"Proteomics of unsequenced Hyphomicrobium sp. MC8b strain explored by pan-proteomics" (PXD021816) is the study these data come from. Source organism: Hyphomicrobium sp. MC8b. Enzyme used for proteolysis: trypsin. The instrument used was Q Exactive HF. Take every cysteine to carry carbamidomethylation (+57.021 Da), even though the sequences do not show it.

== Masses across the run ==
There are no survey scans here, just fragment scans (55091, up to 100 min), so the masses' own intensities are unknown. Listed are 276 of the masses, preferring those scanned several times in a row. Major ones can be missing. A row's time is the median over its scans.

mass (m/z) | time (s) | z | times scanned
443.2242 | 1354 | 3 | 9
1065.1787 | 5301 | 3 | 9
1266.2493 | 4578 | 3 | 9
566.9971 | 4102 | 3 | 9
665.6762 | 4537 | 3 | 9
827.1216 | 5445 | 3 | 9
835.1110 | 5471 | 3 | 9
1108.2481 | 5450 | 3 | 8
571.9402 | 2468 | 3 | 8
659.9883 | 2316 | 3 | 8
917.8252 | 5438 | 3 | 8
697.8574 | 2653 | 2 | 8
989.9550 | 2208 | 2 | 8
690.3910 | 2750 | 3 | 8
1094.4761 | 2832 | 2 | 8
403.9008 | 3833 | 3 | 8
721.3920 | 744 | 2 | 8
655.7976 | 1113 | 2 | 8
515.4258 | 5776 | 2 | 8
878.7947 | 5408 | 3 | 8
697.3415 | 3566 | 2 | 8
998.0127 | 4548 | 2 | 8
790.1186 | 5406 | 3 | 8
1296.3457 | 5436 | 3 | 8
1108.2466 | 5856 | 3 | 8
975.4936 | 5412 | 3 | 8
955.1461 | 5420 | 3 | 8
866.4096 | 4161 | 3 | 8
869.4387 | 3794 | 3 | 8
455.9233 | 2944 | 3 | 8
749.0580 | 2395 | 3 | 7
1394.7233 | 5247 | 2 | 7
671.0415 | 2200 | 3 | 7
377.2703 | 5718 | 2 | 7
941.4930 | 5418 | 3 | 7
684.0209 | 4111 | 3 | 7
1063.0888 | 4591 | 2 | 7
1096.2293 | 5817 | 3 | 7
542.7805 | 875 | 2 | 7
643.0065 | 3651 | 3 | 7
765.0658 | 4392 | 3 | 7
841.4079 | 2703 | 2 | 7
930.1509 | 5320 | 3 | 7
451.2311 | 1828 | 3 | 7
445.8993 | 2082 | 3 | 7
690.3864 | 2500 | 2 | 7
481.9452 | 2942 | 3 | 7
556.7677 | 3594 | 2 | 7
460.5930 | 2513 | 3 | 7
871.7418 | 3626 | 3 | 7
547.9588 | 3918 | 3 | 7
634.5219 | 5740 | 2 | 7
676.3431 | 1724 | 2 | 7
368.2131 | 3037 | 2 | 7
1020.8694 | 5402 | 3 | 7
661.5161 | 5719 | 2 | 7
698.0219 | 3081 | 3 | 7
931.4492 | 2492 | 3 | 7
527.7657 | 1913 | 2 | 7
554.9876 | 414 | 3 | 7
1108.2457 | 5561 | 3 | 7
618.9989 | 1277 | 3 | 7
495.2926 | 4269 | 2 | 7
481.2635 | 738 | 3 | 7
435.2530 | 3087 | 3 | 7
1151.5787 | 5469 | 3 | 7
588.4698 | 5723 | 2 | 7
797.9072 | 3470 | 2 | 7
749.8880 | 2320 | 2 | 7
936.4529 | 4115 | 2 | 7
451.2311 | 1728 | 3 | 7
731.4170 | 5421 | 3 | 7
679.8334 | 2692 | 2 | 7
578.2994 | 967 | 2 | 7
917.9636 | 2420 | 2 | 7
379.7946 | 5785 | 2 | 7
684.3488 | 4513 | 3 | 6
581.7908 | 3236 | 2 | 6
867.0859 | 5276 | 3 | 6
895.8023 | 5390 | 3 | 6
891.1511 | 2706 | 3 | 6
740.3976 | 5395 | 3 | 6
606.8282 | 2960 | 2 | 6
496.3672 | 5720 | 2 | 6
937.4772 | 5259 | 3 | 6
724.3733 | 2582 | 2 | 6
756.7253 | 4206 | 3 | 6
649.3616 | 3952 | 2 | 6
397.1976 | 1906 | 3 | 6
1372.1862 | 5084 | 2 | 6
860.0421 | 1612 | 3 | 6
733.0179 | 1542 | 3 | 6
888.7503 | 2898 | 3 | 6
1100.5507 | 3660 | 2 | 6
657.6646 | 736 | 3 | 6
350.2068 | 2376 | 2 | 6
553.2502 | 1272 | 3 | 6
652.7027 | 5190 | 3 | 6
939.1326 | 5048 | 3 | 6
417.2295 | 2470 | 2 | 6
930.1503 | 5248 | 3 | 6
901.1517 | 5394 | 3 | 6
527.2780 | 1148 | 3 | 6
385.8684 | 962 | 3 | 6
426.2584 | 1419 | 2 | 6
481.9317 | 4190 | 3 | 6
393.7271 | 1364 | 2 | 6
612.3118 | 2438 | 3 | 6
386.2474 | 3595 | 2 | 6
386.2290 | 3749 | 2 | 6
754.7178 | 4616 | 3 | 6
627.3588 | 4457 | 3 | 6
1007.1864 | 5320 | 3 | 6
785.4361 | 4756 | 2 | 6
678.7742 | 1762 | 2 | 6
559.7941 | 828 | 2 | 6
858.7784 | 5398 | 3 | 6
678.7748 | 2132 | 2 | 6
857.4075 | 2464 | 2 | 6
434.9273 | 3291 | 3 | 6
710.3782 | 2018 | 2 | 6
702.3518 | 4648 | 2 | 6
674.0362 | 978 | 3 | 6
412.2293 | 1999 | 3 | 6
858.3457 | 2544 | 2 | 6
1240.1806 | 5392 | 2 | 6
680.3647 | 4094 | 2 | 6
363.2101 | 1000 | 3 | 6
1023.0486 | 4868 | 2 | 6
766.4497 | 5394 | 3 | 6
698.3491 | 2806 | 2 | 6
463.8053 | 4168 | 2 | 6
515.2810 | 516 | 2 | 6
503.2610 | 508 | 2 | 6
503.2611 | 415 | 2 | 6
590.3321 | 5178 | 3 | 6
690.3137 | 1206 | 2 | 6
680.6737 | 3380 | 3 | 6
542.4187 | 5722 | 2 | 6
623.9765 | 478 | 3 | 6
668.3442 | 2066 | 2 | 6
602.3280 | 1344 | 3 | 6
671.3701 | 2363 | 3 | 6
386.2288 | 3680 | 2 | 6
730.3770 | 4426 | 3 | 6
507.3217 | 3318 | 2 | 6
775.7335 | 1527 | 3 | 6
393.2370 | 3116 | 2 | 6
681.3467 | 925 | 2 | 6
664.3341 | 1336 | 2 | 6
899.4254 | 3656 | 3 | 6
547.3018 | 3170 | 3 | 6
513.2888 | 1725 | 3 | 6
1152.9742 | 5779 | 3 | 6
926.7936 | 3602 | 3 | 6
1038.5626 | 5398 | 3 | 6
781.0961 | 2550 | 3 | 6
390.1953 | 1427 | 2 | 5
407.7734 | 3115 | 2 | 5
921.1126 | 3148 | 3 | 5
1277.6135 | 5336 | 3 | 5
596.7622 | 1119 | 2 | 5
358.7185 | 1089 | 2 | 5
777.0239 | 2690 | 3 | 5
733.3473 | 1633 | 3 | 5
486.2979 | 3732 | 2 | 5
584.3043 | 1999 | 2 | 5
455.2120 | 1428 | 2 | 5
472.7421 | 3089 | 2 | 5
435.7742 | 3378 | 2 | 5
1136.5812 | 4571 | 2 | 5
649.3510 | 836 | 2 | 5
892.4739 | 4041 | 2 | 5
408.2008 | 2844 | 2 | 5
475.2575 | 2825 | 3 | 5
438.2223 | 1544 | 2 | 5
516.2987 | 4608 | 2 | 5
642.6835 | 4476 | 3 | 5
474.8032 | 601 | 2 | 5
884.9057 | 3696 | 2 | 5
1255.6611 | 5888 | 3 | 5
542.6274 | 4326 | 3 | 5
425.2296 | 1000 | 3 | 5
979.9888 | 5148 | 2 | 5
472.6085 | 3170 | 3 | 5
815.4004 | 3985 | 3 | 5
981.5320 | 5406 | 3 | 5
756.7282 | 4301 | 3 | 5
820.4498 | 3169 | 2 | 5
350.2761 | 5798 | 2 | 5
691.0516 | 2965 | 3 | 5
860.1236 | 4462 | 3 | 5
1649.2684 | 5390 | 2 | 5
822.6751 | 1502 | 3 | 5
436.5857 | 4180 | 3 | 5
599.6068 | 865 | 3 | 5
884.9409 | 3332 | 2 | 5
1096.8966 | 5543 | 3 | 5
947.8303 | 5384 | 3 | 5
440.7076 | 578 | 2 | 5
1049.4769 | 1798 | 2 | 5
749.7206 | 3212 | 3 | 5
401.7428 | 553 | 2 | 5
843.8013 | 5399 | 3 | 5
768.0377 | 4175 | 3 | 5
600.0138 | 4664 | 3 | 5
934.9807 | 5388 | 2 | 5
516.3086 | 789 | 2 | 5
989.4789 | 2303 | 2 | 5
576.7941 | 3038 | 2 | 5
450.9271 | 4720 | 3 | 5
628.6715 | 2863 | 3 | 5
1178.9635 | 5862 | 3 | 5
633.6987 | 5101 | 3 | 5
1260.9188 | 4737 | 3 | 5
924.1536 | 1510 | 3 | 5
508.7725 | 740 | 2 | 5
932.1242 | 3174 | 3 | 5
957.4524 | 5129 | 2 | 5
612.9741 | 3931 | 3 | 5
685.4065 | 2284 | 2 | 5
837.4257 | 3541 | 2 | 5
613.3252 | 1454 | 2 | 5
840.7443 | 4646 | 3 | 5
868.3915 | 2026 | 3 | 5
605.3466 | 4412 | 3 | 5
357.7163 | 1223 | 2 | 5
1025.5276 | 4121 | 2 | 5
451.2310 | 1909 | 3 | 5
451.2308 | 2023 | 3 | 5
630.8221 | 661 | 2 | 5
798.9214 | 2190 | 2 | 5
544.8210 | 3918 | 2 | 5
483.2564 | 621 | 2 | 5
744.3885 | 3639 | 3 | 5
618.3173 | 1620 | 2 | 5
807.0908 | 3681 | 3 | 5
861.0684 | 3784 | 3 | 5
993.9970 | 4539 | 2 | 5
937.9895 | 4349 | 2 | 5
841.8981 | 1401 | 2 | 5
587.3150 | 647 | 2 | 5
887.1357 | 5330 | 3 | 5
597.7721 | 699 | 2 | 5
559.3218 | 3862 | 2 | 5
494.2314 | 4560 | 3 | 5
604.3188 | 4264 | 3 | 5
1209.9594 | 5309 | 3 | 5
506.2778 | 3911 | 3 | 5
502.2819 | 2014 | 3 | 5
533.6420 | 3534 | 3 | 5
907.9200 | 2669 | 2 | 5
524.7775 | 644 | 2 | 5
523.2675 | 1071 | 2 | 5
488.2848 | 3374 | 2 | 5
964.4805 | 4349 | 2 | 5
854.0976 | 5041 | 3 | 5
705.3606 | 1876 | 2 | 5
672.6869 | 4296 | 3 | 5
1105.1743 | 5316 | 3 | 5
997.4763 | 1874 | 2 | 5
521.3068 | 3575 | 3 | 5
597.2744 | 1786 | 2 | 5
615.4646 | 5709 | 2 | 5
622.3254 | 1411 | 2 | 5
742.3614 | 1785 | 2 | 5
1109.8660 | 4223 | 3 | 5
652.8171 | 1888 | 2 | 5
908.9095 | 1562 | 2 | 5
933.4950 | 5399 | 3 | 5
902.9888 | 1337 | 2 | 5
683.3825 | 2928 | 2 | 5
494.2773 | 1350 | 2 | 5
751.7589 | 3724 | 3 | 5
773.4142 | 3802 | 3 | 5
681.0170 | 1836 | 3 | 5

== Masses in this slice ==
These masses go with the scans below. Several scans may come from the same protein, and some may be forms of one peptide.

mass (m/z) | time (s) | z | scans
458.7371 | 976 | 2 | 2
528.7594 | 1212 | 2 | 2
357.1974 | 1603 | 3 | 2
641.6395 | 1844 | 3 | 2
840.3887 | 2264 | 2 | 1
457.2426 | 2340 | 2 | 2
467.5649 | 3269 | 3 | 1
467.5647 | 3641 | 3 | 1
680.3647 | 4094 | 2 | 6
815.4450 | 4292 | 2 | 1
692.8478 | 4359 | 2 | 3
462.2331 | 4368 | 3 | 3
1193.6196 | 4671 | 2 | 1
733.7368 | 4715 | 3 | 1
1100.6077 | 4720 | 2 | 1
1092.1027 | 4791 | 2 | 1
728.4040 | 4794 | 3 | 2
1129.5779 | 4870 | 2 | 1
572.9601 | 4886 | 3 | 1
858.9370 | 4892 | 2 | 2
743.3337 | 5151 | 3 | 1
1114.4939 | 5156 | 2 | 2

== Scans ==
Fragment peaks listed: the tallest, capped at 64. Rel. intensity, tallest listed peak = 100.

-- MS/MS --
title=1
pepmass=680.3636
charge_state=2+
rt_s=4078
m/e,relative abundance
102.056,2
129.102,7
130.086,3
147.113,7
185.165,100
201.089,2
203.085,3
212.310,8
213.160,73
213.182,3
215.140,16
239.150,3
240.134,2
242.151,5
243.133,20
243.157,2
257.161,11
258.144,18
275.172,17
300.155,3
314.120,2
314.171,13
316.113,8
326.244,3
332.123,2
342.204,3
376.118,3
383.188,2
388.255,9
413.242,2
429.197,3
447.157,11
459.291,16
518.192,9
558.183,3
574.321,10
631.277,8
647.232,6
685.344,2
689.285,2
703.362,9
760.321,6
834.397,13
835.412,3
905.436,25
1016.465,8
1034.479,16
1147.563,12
Rank 1: IVIEAMEDAIQK 99%
Peak labels: immonium E (102.056); y1-H2O (129.102); y1-NH3 (130.086); y1 (147.113); a2 (185.165); int(AM) (203.085); b2 (213.160); int(IE-CO) (215.140); int(IQ) (242.151); int(IE) (243.133); y2-H2O (257.161); y2-NH3 (258.144); y2 (275.172); int(DAI) (300.155); int(IEA) (314.171); int(EDA) (316.113); b3 (326.244); int(VIE) (342.204); int(MED) (376.118); y3 (388.255); int(VIEA) (413.242); int(EDAI) (429.197); int(AMED) (447.157); y4 (459.291); y5 (574.321); y6-H2O (685.344); y6 (703.362); y7 (834.397); y8 (905.436); y9-H2O (1016.465); y9 (1034.479); y10 (1147.563)

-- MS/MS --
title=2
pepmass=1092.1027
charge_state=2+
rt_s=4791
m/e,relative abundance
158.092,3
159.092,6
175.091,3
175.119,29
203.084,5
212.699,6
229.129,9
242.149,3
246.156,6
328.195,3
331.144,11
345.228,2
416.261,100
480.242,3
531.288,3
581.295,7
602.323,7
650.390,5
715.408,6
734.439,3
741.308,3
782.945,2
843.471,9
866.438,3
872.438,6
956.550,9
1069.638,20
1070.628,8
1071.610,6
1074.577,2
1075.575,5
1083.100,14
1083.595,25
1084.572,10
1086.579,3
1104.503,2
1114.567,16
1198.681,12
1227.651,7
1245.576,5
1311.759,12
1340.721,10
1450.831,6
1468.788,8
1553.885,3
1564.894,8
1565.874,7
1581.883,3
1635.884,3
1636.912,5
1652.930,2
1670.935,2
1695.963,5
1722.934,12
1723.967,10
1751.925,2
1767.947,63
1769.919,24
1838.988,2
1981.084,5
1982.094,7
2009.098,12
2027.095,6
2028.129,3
Rank 1: AMAGISANRLELLQIADAVAR 99%
Peak labels: y1-NH3 (158.092); a2 (175.091); y1 (175.119); b2 (203.084); y2-NH3 (229.129); int(LQ) (242.149); y2 (246.156); y3-NH3 (328.195); b4 (331.144); y3 (345.228); y4 (416.261); y5 (531.288); y6 (602.323); y7 (715.408); y13++ (734.439); y14-NH3++ (782.945); y8 (843.471); b9 (872.438); y9 (956.550); y10 (1069.638); parent-H2O++ (1083.100); parent-NH3++ (1083.595); a11 (1086.579); b11 (1114.567); y11 (1198.681); b12 (1227.651); y12 (1311.759); b13 (1340.721); y13-NH3 (1450.831); b14 (1468.788); a15 (1553.885); y14-NH3 (1564.894); b15 (1581.883); b16-NH3 (1635.884); b16 (1652.930); y16-NH3 (1722.934); b17 (1767.947); b18 (1838.988); y19 (1981.084); y19 13C (1982.094); b20 (2009.098)

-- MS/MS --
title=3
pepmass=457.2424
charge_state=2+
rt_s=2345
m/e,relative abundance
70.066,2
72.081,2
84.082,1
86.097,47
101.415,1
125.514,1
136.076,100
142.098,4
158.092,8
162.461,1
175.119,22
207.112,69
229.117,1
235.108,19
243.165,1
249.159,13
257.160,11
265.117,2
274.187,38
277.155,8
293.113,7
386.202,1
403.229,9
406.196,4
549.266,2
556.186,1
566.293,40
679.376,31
Rank 1: AYIYEVR 99%
Peak labels: immonium V (72.081); immonium L/I (86.097); immonium Y (136.076); y1-NH3 (158.092); y1 (175.119); a2 (207.112); int(EV) (229.117); b2 (235.108); int(YI-CO) (249.159); y2-NH3 (257.160); int(YE-CO) (265.117); y2 (274.187); int(YI) (277.155); int(YE) (293.113); y3-NH3 (386.202); y3 (403.229); int(IYE) (406.196); y4-NH3 (549.266); y4 (566.293); y5 (679.376)

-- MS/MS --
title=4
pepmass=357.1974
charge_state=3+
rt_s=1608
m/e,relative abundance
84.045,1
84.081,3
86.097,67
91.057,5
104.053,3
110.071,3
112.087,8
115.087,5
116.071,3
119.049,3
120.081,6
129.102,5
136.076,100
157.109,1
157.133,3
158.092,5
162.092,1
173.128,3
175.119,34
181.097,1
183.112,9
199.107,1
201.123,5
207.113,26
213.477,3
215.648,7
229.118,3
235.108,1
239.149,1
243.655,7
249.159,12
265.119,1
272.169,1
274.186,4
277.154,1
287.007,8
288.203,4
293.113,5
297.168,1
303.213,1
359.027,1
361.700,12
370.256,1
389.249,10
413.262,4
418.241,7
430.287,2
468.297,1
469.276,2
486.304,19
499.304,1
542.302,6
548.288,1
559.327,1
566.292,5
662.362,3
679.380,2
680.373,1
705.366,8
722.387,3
Compared with scan 3, the neutral mass is about 156.10 Da heavier. Recurring here: that scan's b2 and y1. Shifted by that mass: that scan's y2 to 430.287 (y3 here), y3 to 559.327 (y4 here), y4 to 722.387 (y5 here).
Rank 1: AYIYEVRR 98%
Peak labels: immonium E-H2O (84.045); immonium L/I (86.097); immonium R-NH3 (112.087); immonium Y (136.076); y1-H2O (157.109); y1-NH3 (158.092); y1 (175.119); int(EV-CO) (201.123); a2 (207.113); y3++ (215.648); int(EV) (229.118); b2 (235.108); int(YI-CO) (249.159); int(YE-CO) (265.119); int(YI) (277.154); int(YE) (293.113); y5++ (361.700); y3-NH3 (413.262); y6++ (418.241); y3 (430.287); y4-NH3 (542.302); y4 (559.327); y5-NH3 (705.366); y5 (722.387)

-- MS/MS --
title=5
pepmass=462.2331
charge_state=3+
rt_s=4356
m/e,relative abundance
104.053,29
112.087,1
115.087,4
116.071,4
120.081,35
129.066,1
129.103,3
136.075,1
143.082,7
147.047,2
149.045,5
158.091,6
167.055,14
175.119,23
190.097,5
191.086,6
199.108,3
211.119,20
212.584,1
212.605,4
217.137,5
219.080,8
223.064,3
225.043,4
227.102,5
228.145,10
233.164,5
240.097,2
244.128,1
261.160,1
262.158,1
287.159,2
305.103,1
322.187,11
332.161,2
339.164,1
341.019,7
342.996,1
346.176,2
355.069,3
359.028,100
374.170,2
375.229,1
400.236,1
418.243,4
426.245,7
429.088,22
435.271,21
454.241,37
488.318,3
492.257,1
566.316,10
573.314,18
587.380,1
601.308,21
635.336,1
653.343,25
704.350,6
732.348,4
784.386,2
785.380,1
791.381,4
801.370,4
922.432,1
Rank 1: ARPEFMSMLFR 99%
Peak labels: immonium M (104.053); immonium R-NH3 (112.087); immonium F (120.081); y1-NH3 (158.091); y1 (175.119); int(MS-CO) (191.086); int(PE-CO) (199.108); b2-NH3 (211.119); int(MS) (219.080); int(PE) (227.102); b2 (228.145); int(LF-CO) (233.164); int(LF) (261.160); y2 (322.187); int(SML) (332.161); int(PEF) (374.170); y3-NH3 (418.243); a4 (426.245); y3 (435.271); b4 (454.241); y4 (566.316); a5 (573.314); b5 (601.308); y5-H2O (635.336); y5 (653.343); a6 (704.350); b6 (732.348); y6 (784.386); b7-H2O (801.370)

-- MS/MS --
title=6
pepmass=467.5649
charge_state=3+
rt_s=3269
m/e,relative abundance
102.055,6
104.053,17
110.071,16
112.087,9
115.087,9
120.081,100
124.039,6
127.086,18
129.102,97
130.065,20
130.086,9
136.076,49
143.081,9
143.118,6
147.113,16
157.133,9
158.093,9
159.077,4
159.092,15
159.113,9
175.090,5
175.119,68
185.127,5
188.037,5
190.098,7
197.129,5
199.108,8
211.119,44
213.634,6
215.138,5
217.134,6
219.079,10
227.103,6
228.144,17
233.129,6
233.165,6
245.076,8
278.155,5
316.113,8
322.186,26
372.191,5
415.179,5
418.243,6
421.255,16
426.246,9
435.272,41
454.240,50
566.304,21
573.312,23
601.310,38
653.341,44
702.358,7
Against scan 5, this peptide measures about 16.00 Da heavier. Recurring here: scan 5's b2, b4, b5, y1, y2, y3, y4 and y5.
Rank 1: ARPEFM(+15.99)SMLFR 99%
Peak labels: immonium E (102.055); immonium M (104.053); immonium R-NH3 (112.087); immonium F (120.081); y1-NH3 (158.093); y1 (175.119); int(PE-CO) (199.108); b2-NH3 (211.119); int(SM) (219.079); int(PE) (227.103); b2 (228.144); y2 (322.186); y3-NH3 (418.243); a4 (426.246); y3 (435.272); b4 (454.240); y4 (566.304); a5 (573.312); b5 (601.310); y5 (653.341)

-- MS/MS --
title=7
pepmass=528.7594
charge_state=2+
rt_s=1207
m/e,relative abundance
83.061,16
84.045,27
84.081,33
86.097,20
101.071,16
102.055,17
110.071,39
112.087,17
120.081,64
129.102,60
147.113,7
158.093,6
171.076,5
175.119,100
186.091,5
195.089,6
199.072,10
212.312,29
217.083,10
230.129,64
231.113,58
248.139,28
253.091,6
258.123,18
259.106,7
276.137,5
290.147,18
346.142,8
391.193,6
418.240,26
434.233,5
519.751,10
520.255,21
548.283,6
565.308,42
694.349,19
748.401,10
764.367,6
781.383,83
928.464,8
Rank 1: QFAEYKDR 75%
Peak labels: immonium E-H2O (84.045); immonium K-NH3 (84.081); a1 (101.071); immonium E (102.055); immonium R-NH3 (112.087); immonium F (120.081); y1-NH3 (158.093); y1 (175.119); a2 (248.139); b2-H2O (258.123); b2-NH3 (259.106); b2 (276.137); y2 (290.147); y6++ (391.193); y3 (418.240); parent-H2O++ (519.751); parent-NH3++ (520.255); y6-NH3 (764.367); y6 (781.383); y7 (928.464)

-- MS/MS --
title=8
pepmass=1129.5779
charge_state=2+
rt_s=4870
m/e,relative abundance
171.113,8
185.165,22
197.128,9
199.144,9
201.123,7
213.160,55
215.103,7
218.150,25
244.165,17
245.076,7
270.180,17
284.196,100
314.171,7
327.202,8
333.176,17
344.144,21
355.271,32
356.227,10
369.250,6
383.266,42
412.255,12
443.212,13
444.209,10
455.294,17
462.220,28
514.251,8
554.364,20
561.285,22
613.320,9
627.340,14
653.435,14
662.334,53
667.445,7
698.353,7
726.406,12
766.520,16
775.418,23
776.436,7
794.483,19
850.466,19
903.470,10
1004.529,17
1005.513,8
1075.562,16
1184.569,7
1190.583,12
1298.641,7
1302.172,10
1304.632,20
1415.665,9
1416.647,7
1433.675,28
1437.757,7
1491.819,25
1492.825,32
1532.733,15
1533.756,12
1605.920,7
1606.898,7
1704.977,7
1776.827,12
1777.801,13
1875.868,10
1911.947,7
Rank 1: VLAVVDT(+27.99)VENDATQITVEDAK 85%
Peak labels: int(AV) (171.113); a2 (185.165); int(VV) (199.144); y2-NH3 (201.123); b2 (213.160); int(VD) (215.103); y2 (218.150); int(DT(+27.99)) (245.076); int(AVV) (270.180); b3 (284.196); int(VVD) (314.171); y3 (333.176); int(VDT(+27.99)) (344.144); a4 (355.271); b4 (383.266); int(VVDT(+27.99)) (443.212); y4-H2O (444.209); y4 (462.220); y5 (561.285); y6 (662.334); b7 (726.406); y7 (775.418); y8 (903.470); y9 (1004.529); y10 (1075.562); y11 (1190.583); y12 (1304.632); y13-H2O (1415.665); y13-NH3 (1416.647); y13 (1433.675); y14 (1532.733); y16 (1776.827); y17 (1875.868)

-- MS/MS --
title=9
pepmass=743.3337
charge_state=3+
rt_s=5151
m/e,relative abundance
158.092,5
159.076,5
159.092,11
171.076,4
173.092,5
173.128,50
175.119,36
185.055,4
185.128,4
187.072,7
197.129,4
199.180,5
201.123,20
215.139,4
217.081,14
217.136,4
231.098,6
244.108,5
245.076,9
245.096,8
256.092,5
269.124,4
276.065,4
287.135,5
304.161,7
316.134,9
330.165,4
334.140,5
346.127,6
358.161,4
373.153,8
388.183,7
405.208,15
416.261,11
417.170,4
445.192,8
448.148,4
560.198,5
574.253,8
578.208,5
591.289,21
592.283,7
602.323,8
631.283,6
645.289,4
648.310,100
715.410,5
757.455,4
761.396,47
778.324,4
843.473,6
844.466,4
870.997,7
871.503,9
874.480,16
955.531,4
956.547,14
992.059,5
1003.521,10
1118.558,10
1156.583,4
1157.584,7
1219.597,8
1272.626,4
Rank 1: TVEDFADCATDELIGWTER 99%
Peak labels: y1-NH3 (158.092); int(AD-CO) (159.076); immonium W (159.092); int(AT) (173.092); a2 (173.128); y1 (175.119); int(AD) (187.072); b2 (201.123); int(TD) (217.081); int(TE) (231.098); int(GW) (244.108); int(ED) (245.076); int(DC) (276.065); y2-NH3 (287.135); y2 (304.161); b3 (330.165); int(DFA) (334.140); int(TDE) (346.127); int(DEL) (358.161); y3-NH3 (388.183); y3 (405.208); b4 (445.192); int(DCAT) (448.148); b5-H2O (574.253); y4 (591.289); y5-NH3 (631.283); b6-H2O (645.289); y5 (648.310); y6 (761.396); b7 (778.324); y7 (874.480); y8 (1003.521); y9 (1118.558); y10 (1219.597); y11-H2O (1272.626)

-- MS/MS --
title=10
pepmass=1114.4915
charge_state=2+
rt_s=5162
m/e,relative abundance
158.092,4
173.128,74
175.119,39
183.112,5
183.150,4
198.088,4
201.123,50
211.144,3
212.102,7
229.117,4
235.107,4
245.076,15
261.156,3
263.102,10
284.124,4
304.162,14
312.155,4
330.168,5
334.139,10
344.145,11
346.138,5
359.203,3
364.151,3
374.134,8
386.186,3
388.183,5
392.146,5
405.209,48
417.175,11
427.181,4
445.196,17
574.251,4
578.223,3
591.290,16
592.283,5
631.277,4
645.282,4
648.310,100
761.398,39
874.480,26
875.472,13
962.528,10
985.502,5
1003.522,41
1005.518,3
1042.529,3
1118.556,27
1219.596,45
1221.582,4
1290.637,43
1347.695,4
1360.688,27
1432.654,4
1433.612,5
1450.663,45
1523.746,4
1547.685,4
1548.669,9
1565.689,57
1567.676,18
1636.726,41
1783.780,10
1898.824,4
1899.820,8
The same neutral mass as scan 9, in a different charge state and at about the same time. Shared peaks include that scan's y3, y4, y5, y6, y7, y8, y9 and y10.
Rank 1: TVEDFADCATDELIGWTER 99%
Peak labels: y1-NH3 (158.092); a2 (173.128); y1 (175.119); b2-H2O (183.112); b2 (201.123); int(VE) (229.117); int(DF-CO) (235.107); int(ED) (245.076); int(DF) (263.102); y2 (304.162); b3-H2O (312.155); b3 (330.168); int(DFA) (334.139); int(VED) (344.145); int(EDF-H2O) (374.134); y3-NH3 (388.183); int(EDF) (392.146); y3 (405.209); int(WTE) (417.175); b4-H2O (427.181); b4 (445.196); b5-H2O (574.251); y4 (591.290); b6-H2O (645.282); y5 (648.310); y6 (761.398); y7 (874.480); y8-H2O (985.502); y8 (1003.522); y9 (1118.556); y10 (1219.596); y11 (1290.637); y12-H2O (1432.654); y12 (1450.663); y13-H2O (1547.685); y13-NH3 (1548.669); y13 (1565.689); y14 (1636.726); y16 (1898.824); y16 13C (1899.820)

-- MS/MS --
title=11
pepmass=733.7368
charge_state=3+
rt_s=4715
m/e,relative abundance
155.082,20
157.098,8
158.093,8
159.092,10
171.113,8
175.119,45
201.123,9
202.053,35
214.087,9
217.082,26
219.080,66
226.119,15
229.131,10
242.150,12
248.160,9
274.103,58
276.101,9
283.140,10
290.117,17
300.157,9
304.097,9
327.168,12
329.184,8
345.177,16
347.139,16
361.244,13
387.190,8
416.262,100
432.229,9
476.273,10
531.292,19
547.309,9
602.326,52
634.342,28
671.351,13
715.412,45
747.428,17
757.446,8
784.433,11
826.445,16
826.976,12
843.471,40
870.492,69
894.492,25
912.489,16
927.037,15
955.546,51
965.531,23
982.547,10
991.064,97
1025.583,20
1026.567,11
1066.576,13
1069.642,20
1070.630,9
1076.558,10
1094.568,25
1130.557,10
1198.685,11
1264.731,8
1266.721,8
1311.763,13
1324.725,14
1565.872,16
Relative to scan 2, the neutral mass is about 16.00 Da heavier. The peaks in common include that scan's y4, y5, y6, y7, y8, y10, y11 and y12. Moved by the same mass: scan 2's b2 to 219.080, b4 to 347.139, b11 to 1130.557.
Rank 1: AM(+15.99)AGISANRLELLQIADAVAR 99%
Peak labels: b2-CH4SO (155.082); y1-NH3 (158.093); int(GI) (171.113); y1 (175.119); int(IS) (201.123); b2 (219.080); b3-CH4SO (226.119); y2-NH3 (229.131); int(LQ) (242.150); int(M(+15.99)AG) (276.101); b4-CH4SO (283.140); b3 (290.117); int(IAD) (300.157); int(AGIS) (329.184); b4 (347.139); y4 (416.262); y5 (531.292); y6 (602.326); y7 (715.412); y8-NH3 (826.445); y15++ (826.976); y8 (843.471); y16++ (870.492); y17++ (927.037); y18++ (955.546); y19-NH3++ (982.547); y19++ (991.064); y10 (1069.642); b11 (1130.557); y11 (1198.685); y12 (1311.763)

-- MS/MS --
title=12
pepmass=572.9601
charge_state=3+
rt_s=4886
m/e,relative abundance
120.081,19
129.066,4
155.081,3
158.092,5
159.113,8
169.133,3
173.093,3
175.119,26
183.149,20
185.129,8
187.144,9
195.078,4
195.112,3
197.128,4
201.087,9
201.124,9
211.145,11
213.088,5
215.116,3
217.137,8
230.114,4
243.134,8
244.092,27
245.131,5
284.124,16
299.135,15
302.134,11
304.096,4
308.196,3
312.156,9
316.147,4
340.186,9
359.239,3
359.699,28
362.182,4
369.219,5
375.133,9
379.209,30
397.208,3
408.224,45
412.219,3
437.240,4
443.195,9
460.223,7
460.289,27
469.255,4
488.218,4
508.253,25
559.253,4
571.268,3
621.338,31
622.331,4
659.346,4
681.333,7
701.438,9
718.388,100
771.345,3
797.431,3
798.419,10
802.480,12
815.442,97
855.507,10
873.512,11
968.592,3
Rank 1: AGDMIAETLPPLEFGR 99%
Peak labels: immonium F (120.081); b2 (129.066); y1-NH3 (158.092); int(AE-CO) (173.093); y1 (175.119); int(LP-CO) (183.149); int(IA) (185.129); int(PP) (195.112); int(AE) (201.087); int(LP) (211.145); y2-NH3 (215.116); int(MI-CO) (217.137); int(LE) (243.134); b3 (244.092); int(MI) (245.131); int(GDM) (304.096); int(LPP) (308.196); int(PLE) (340.186); y6++ (359.699); y3-NH3 (362.182); b4 (375.133); y3 (379.209); y7++ (408.224); int(PPLE) (437.240); a5 (460.223); b5 (488.218); y4 (508.253); b6 (559.253); y5 (621.338); y6 (718.388); y7-H2O (797.431); y7-NH3 (798.419); y7 (815.442)
Likely interfering peptide: VSDLETSLATQLTALR, 3+, precursor 573.32. Ions: b3 (302.134); y3 (359.239); y4 (460.289); y7 (802.480); y8 (873.512)

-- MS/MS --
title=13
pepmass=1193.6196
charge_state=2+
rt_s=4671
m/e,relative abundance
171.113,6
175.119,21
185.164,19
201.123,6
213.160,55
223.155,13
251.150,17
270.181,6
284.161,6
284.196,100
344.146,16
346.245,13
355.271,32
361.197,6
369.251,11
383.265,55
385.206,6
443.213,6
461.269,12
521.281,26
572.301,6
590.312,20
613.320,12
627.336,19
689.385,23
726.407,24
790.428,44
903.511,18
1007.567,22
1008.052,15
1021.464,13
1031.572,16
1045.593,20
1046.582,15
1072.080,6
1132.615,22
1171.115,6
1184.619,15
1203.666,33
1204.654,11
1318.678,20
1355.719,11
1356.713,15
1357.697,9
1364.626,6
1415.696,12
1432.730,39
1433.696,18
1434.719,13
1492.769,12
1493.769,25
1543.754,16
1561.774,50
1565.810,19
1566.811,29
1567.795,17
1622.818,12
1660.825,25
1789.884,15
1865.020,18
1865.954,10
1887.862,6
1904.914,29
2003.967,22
Compared with scan 8, the neutral mass is about 128.08 Da heavier. Recurring here: scan 8's b2, b3, b4 and b7. Moved by the same mass: scan 8's y3 to 461.269 (y4 here), y4 to 590.312 (y5 here), y5 to 689.385 (y6 here), y6 to 790.428 (y7 here), y7 to 903.511 (y8 here).
Rank 1: VLAVVDT(+27.99)VENDATQITVEDAKK 90%
Peak labels: int(AV) (171.113); a2 (185.164); int(TV) (201.123); b2 (213.160); int(AVV) (270.181); b3 (284.196); int(VDT(+27.99)) (344.146); y3 (346.245); a4 (355.271); b4 (383.265); int(AVVD) (385.206); int(VVDT(+27.99)) (443.213); y4 (461.269); y5-H2O (572.301); y5 (590.312); y6 (689.385); b7 (726.407); y7 (790.428); y8 (903.511); y9 (1031.572); y10 (1132.615); parent-H2O++ (1184.619); y11 (1203.666); y12 (1318.678); y13-NH3 (1415.696); y13 (1432.730); y14-H2O (1543.754); y14 (1561.774); y15 (1660.825); y16 (1789.884); y17-NH3 (1887.862); y17 (1904.914); y18 (2003.967)

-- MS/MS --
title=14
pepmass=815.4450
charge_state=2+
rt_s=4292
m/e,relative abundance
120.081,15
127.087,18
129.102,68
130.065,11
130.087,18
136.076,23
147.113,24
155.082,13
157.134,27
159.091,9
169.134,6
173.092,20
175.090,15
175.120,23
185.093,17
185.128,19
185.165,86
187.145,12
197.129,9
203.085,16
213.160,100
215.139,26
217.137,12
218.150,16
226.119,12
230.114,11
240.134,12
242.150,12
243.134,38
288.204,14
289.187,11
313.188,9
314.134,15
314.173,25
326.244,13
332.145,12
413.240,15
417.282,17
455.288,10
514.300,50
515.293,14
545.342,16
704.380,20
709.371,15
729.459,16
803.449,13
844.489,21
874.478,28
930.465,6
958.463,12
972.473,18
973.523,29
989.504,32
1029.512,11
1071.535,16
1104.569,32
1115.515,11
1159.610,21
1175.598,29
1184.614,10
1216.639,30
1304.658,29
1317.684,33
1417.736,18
Relative to scan 1, this peptide measures about 270.16 Da heavier. The peaks in common include that scan's b2, b3 and y1. Shifted by that mass: that scan's y2 to 545.342 (y5 here), y4 to 729.459 (y7 here), y5 to 844.489 (y8 here), y6 to 973.523 (y9 here), y7 to 1104.569 (y10 here).
Rank 1: IVIEAMEDAIQKAAK 99%
Peak labels: y1-H2O (129.102); y1-NH3 (130.087); y1 (147.113); a2 (185.165); b2 (213.160); y2 (218.150); y3 (289.187); int(AIQ) (313.188); int(IEA) (314.173); b3 (326.244); int(VIEA) (413.240); y4 (417.282); b4 (455.288); y5 (545.342); y13++ (709.371); y7 (729.459); y8 (844.489); b9 (972.473); y9 (973.523); y10 (1104.569); y12 (1304.658); y13 (1417.736)

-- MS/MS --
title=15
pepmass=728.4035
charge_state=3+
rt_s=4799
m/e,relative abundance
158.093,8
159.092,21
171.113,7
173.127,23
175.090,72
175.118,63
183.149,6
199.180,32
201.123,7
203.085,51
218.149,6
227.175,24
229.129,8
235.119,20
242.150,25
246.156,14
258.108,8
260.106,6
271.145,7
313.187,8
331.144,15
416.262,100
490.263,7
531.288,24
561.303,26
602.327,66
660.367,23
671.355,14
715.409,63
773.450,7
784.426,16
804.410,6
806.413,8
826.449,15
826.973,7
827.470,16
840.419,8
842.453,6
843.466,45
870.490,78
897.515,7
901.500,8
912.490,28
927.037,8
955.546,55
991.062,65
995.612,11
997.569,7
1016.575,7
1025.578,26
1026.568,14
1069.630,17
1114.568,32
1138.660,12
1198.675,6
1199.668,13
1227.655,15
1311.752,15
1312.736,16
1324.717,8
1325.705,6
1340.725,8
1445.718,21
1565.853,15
The same neutral mass as scan 2, in a different charge state and at about the same time. Recurring here: that scan's y4, y5, y6, y7, y8, y10, y11 and y12.
Rank 1: AMAGISANRLELLQIADAVAR 99%
Peak labels: y1-NH3 (158.093); int(GI) (171.113); int(IS-CO) (173.127); a2 (175.090); y1 (175.118); int(LL-CO) (199.180); int(IS) (201.123); b2 (203.085); int(LL) (227.175); y2-NH3 (229.129); int(LQ) (242.150); y2 (246.156); int(ADA) (258.108); int(MAG) (260.106); int(QIA) (313.187); b4 (331.144); y4 (416.262); y5 (531.288); y6 (602.327); y7 (715.409); y8-NH3 (826.449); b16++ (826.973); y8 (843.466); y16++ (870.490); y17++ (927.037); y18++ (955.546); y19++ (991.062); y10 (1069.630); b11 (1114.568); y11 (1198.675); b12 (1227.655); y12 (1311.752); a13 (1312.736); b13 (1340.725)

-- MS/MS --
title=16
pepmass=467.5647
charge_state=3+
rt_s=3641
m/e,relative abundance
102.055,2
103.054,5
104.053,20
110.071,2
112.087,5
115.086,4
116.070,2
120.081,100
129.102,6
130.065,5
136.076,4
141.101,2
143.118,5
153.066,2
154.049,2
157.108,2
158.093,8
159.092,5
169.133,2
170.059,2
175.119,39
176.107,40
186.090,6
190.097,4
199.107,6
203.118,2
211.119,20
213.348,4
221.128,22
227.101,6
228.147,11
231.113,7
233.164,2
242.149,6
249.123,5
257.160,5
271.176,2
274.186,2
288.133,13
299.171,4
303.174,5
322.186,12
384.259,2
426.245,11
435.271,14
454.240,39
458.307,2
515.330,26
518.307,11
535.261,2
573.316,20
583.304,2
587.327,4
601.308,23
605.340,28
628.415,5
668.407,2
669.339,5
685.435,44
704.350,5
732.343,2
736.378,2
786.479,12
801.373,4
The same precursor as scan 6, but 6 min later. A modification may sit on another residue here, which would move the fragments between the two sites. The peaks in common include scan 6's b2, b4, b5, y1, y2 and y3.
Rank 1: ARPEFMSM(+15.99)LFR 99%
Peak labels: immonium E (102.055); immonium M (104.053); immonium R-NH3 (112.087); immonium F (120.081); y1-H2O (157.108); y1-NH3 (158.093); y1 (175.119); int(PE-CO) (199.107); b2-NH3 (211.119); int(PE) (227.101); b2 (228.147); y2 (322.186); a4 (426.245); y3 (435.271); b4 (454.240); y4-CH4SO (518.307); a5 (573.316); b5-H2O (583.304); b5 (601.308); y5-CH4SO (605.340); y5 (669.339); a6 (704.350); b6 (732.343); y6-CH4SO (736.378); b7-H2O (801.373)

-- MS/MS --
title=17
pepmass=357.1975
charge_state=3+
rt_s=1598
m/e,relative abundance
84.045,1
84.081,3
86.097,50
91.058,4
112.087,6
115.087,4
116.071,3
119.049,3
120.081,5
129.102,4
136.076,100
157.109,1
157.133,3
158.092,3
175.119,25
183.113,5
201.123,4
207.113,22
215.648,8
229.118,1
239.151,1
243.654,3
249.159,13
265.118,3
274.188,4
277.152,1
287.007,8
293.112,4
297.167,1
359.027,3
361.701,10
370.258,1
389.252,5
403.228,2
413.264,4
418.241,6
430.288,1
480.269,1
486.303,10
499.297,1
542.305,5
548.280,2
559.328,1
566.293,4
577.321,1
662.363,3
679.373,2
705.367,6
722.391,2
Same precursor as scan 4 and at about the same time. Shared peaks include scan 4's y1, y3, y3++, y4, y5, y5++ and y6++.
Rank 1: AYIYEVRR 99%
Peak labels: immonium E-H2O (84.045); immonium L/I (86.097); immonium R-NH3 (112.087); immonium Y (136.076); y1-H2O (157.109); y1-NH3 (158.092); y1 (175.119); int(EV-CO) (201.123); a2 (207.113); y3++ (215.648); int(EV) (229.118); int(YI-CO) (249.159); int(YE-CO) (265.118); int(YI) (277.152); int(YE) (293.112); y5++ (361.701); y3-NH3 (413.264); y6++ (418.241); y3 (430.288); y4-NH3 (542.305); int(YEVR) (548.280); y4 (559.328); y5-NH3 (705.367); y5 (722.391)

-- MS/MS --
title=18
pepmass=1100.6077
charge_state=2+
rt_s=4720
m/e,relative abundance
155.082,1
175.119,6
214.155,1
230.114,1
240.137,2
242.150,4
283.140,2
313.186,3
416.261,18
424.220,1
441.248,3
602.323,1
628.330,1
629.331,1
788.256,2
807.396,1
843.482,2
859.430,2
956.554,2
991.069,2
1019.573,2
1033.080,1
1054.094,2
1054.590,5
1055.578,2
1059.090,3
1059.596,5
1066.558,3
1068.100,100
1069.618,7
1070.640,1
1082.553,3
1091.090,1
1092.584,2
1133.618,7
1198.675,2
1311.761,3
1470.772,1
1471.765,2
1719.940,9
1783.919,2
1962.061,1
Rank 1: AM(+15.99)AGISANRLELLQIADAVAR selected as M+1 90%
Peak labels: b2-CH4SO (155.082); y1 (175.119); int(AGI) (242.150); b4-CH4SO (283.140); int(QIA) (313.186); y4 (416.261); y6 (602.323); y8 (843.482); y9 (956.554); y19++ (991.069); y20-H2O++ (1055.578); b11-CH4SO (1066.558); parent-CH4SO++ (1068.100); y10 (1069.618); parent-H2O++ (1091.090); y11 (1198.675); y12 (1311.761); b17-CH4SO (1719.940); b17 (1783.919)

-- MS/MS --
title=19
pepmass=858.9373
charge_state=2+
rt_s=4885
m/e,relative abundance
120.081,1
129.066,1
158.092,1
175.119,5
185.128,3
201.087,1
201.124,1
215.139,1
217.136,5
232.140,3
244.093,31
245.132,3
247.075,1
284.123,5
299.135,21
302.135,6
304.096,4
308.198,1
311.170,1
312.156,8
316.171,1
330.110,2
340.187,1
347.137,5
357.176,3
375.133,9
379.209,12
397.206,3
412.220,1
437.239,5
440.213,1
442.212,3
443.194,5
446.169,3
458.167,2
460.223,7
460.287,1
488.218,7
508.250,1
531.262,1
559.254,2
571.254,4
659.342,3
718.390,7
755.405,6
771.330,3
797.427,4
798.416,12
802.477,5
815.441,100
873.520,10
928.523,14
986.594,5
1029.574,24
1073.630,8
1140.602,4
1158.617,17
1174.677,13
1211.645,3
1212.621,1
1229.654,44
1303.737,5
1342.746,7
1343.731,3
Same neutral mass as scan 12, at another charge and at about the same time. Shared peaks include scan 12's b4, b5, b6, y1, y3, y4, y6 and y7.
Rank 1: AGDMIAETLPPLEFGR 99%
Peak labels: immonium F (120.081); b2 (129.066); y1-NH3 (158.092); y1 (175.119); int(IA) (185.128); int(AE) (201.087); int(TL) (215.139); int(MI-CO) (217.136); y2 (232.140); b3 (244.093); int(MI) (245.132); int(DM) (247.075); int(GDM) (304.096); int(LPP) (308.198); int(MIA) (316.171); int(PLE) (340.187); a4 (347.137); b4 (375.133); y3 (379.209); int(PPLE) (437.239); a5 (460.223); b5 (488.218); y4 (508.250); a6 (531.262); b6 (559.254); y6 (718.390); b8-H2O (771.330); y7-H2O (797.427); y7-NH3 (798.416); y7 (815.441); y8 (928.523); y9 (1029.574); y10-H2O (1140.602); y10 (1158.617); y11-H2O (1211.645); y11-NH3 (1212.621); y11 (1229.654); y12 (1342.746)
Likely interfering peptide: VSDLETSLATQLTALR, 2+, precursor 859.47. Ions: b3 (302.135); y4 (460.287); y7 (802.477); y8 (873.520); y9 (986.594); y10 (1073.630); y11 (1174.677)

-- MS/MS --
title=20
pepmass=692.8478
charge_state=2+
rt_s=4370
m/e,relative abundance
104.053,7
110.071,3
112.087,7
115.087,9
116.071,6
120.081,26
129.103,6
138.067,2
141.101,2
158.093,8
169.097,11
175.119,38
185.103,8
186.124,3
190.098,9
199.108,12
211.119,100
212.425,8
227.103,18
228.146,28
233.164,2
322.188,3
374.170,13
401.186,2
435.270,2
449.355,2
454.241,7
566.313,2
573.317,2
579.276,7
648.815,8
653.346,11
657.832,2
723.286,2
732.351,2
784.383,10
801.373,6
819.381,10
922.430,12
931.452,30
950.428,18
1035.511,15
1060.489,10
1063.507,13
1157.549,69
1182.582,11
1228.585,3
Same neutral mass as scan 5, in a different charge state and at about the same time. Recurring here: that scan's b4, b6, y1, y2, y3, y4, y5 and y6.
Rank 1: ARPEFMSMLFR 99%
Peak labels: immonium M (104.053); immonium R-NH3 (112.087); immonium F (120.081); y1-NH3 (158.093); y1 (175.119); int(PE-CO) (199.108); b2-NH3 (211.119); int(PE) (227.103); b2 (228.146); y2 (322.188); int(PEF) (374.170); b7-H2O++ (401.186); y3 (435.270); b4 (454.241); y4 (566.313); y9++ (579.276); y10-NH3++ (648.815); y5 (653.346); int(PEFMSM) (723.286); b6 (732.351); y6 (784.383); b7-H2O (801.373); b7 (819.381); a8 (922.430); y7 (931.452); b8 (950.428); a9 (1035.511); y8 (1060.489); b9 (1063.507); y9 (1157.549)

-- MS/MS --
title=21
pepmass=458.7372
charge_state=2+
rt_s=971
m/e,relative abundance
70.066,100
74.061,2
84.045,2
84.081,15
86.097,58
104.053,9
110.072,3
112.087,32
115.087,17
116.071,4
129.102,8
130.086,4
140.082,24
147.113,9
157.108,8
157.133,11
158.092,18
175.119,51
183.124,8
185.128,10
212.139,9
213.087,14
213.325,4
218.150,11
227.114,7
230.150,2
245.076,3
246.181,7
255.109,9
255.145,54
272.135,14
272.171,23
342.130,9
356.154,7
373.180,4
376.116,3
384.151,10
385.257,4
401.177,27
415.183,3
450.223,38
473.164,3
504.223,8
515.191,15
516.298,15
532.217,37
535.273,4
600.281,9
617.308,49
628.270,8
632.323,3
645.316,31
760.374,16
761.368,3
Rank 1: RDEMIPR 99%
Peak labels: immonium P (70.066); immonium E-H2O (84.045); immonium L/I (86.097); immonium M (104.053); immonium R-NH3 (112.087); y1-H2O (157.108); y1-NH3 (158.092); y1 (175.119); int(DE) (245.076); b2-NH3 (255.109); y2-NH3 (255.145); b2 (272.135); y2 (272.171); a3 (373.180); int(DEM) (376.116); b3-NH3 (384.151); y3 (385.257); b3 (401.177); parent-NH3++ (450.223); a4 (504.223); b4-NH3 (515.191); y4 (516.298); b4 (532.217); b5-NH3 (628.270)

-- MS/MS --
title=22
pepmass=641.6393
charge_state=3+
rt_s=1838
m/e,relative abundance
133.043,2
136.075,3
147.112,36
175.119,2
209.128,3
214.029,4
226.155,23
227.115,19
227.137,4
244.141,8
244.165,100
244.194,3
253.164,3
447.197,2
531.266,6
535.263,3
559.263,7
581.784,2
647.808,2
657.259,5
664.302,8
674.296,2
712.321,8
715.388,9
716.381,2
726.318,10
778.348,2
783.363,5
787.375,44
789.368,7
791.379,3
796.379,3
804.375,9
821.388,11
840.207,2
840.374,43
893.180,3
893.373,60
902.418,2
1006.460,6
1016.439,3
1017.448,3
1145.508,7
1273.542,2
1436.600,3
Rank 1: SRYGAENDIRCEIDPK 99%
Peak labels: immonium C(cam) (133.043); immonium Y (136.075); y1 (147.112); y2-H2O (226.155); b2-NH3 (227.115); y2-NH3 (227.137); b2 (244.141); y2 (244.165); b8++ (447.197); b5 (535.263); int(IRCE) (559.263); b10++ (581.784); b6 (664.302); b12++ (726.318); b7 (778.348); b14++ (840.374); b8 (893.373); b9 (1006.460)

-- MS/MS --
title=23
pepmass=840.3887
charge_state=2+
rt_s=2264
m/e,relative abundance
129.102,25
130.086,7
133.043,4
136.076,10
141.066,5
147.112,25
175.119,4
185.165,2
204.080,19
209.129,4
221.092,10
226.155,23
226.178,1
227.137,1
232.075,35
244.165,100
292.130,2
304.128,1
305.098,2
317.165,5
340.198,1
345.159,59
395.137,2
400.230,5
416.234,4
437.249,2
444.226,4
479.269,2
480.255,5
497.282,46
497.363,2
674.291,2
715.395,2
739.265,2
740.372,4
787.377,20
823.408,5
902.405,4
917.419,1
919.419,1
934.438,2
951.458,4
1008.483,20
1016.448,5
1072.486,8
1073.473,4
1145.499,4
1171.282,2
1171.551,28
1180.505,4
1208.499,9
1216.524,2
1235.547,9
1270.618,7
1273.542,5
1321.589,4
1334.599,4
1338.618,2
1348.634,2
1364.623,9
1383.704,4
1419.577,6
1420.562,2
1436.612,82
Against scan 22, this peptide measures about 243.13 Da lighter. Recurring here: that scan's y1 and y2. Moved by the same mass: that scan's b5 to 292.130 (b3 here).
Rank 1: YGAENDIRCEIDPK 99%
Peak labels: y1-H2O (129.102); y1-NH3 (130.086); immonium C(cam) (133.043); immonium Y (136.076); y1 (147.112); b2 (221.092); y2-H2O (226.155); y2-NH3 (227.137); y2 (244.165); b3 (292.130); b8-NH3 (902.405); b8 (919.419); a10 (1180.505); b10 (1208.499); b11 (1321.589); b12-NH3 (1419.577); b12 (1436.612)

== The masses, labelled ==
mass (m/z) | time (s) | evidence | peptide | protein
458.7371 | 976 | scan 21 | RDEMIPR | nusA
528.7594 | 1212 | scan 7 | QFAEYKDR (uncertain) | nusA, if the peptide is right
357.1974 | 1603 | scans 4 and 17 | AYIYEVRR | a variant or close relative of nusA
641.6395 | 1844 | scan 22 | SRYGAENDIRCEIDPK | nusA
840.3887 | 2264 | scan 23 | YGAENDIRCEIDPK | nusA
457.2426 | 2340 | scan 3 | AYIYEVR | a variant or close relative of nusA
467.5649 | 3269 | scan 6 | ARPEFM(+15.99)SMLFR | a variant or close relative of nusA
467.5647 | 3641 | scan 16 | ARPEFMSM(+15.99)LFR | a variant or close relative of nusA
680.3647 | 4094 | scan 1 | IVIEAMEDAIQK | nusA
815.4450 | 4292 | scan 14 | IVIEAMEDAIQKAAK | nusA
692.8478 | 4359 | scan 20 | ARPEFMSMLFR | a variant or close relative of nusA
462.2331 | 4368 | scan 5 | ARPEFMSMLFR | a variant or close relative of nusA
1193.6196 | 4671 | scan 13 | VLAVVDT(+27.99)VENDATQITVEDAKK | nusA
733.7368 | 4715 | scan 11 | AM(+15.99)AGISANRLELLQIADAVAR | nusA
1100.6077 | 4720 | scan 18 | AM(+15.99)AGISANRLELLQIADAVAR selected as M+1 | nusA
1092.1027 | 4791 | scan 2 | AMAGISANRLELLQIADAVAR | nusA
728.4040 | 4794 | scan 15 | AMAGISANRLELLQIADAVAR | nusA
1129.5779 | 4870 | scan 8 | VLAVVDT(+27.99)VENDATQITVEDAK | nusA
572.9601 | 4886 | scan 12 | AGDMIAETLPPLEFGR | nusA
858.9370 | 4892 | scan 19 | AGDMIAETLPPLEFGR | nusA
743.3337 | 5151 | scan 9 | TVEDFADCATDELIGWTER | a variant or close relative of nusA
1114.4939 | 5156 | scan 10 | TVEDFADCATDELIGWTER | a variant or close relative of nusA

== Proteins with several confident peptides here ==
- Scans 1, 2, 3, 4, 5, 6, 8, 9, 10, 11, 12, 13, 14, 15, 16, 17, 18, 19, 20, 21, 22 and 23: 13 peptides of Transcription termination/antitermination protein NusA (nusA, N0BCN7, Hyphomicrobium denitrificans) or of its close relatives. Scan 7 may belong here too.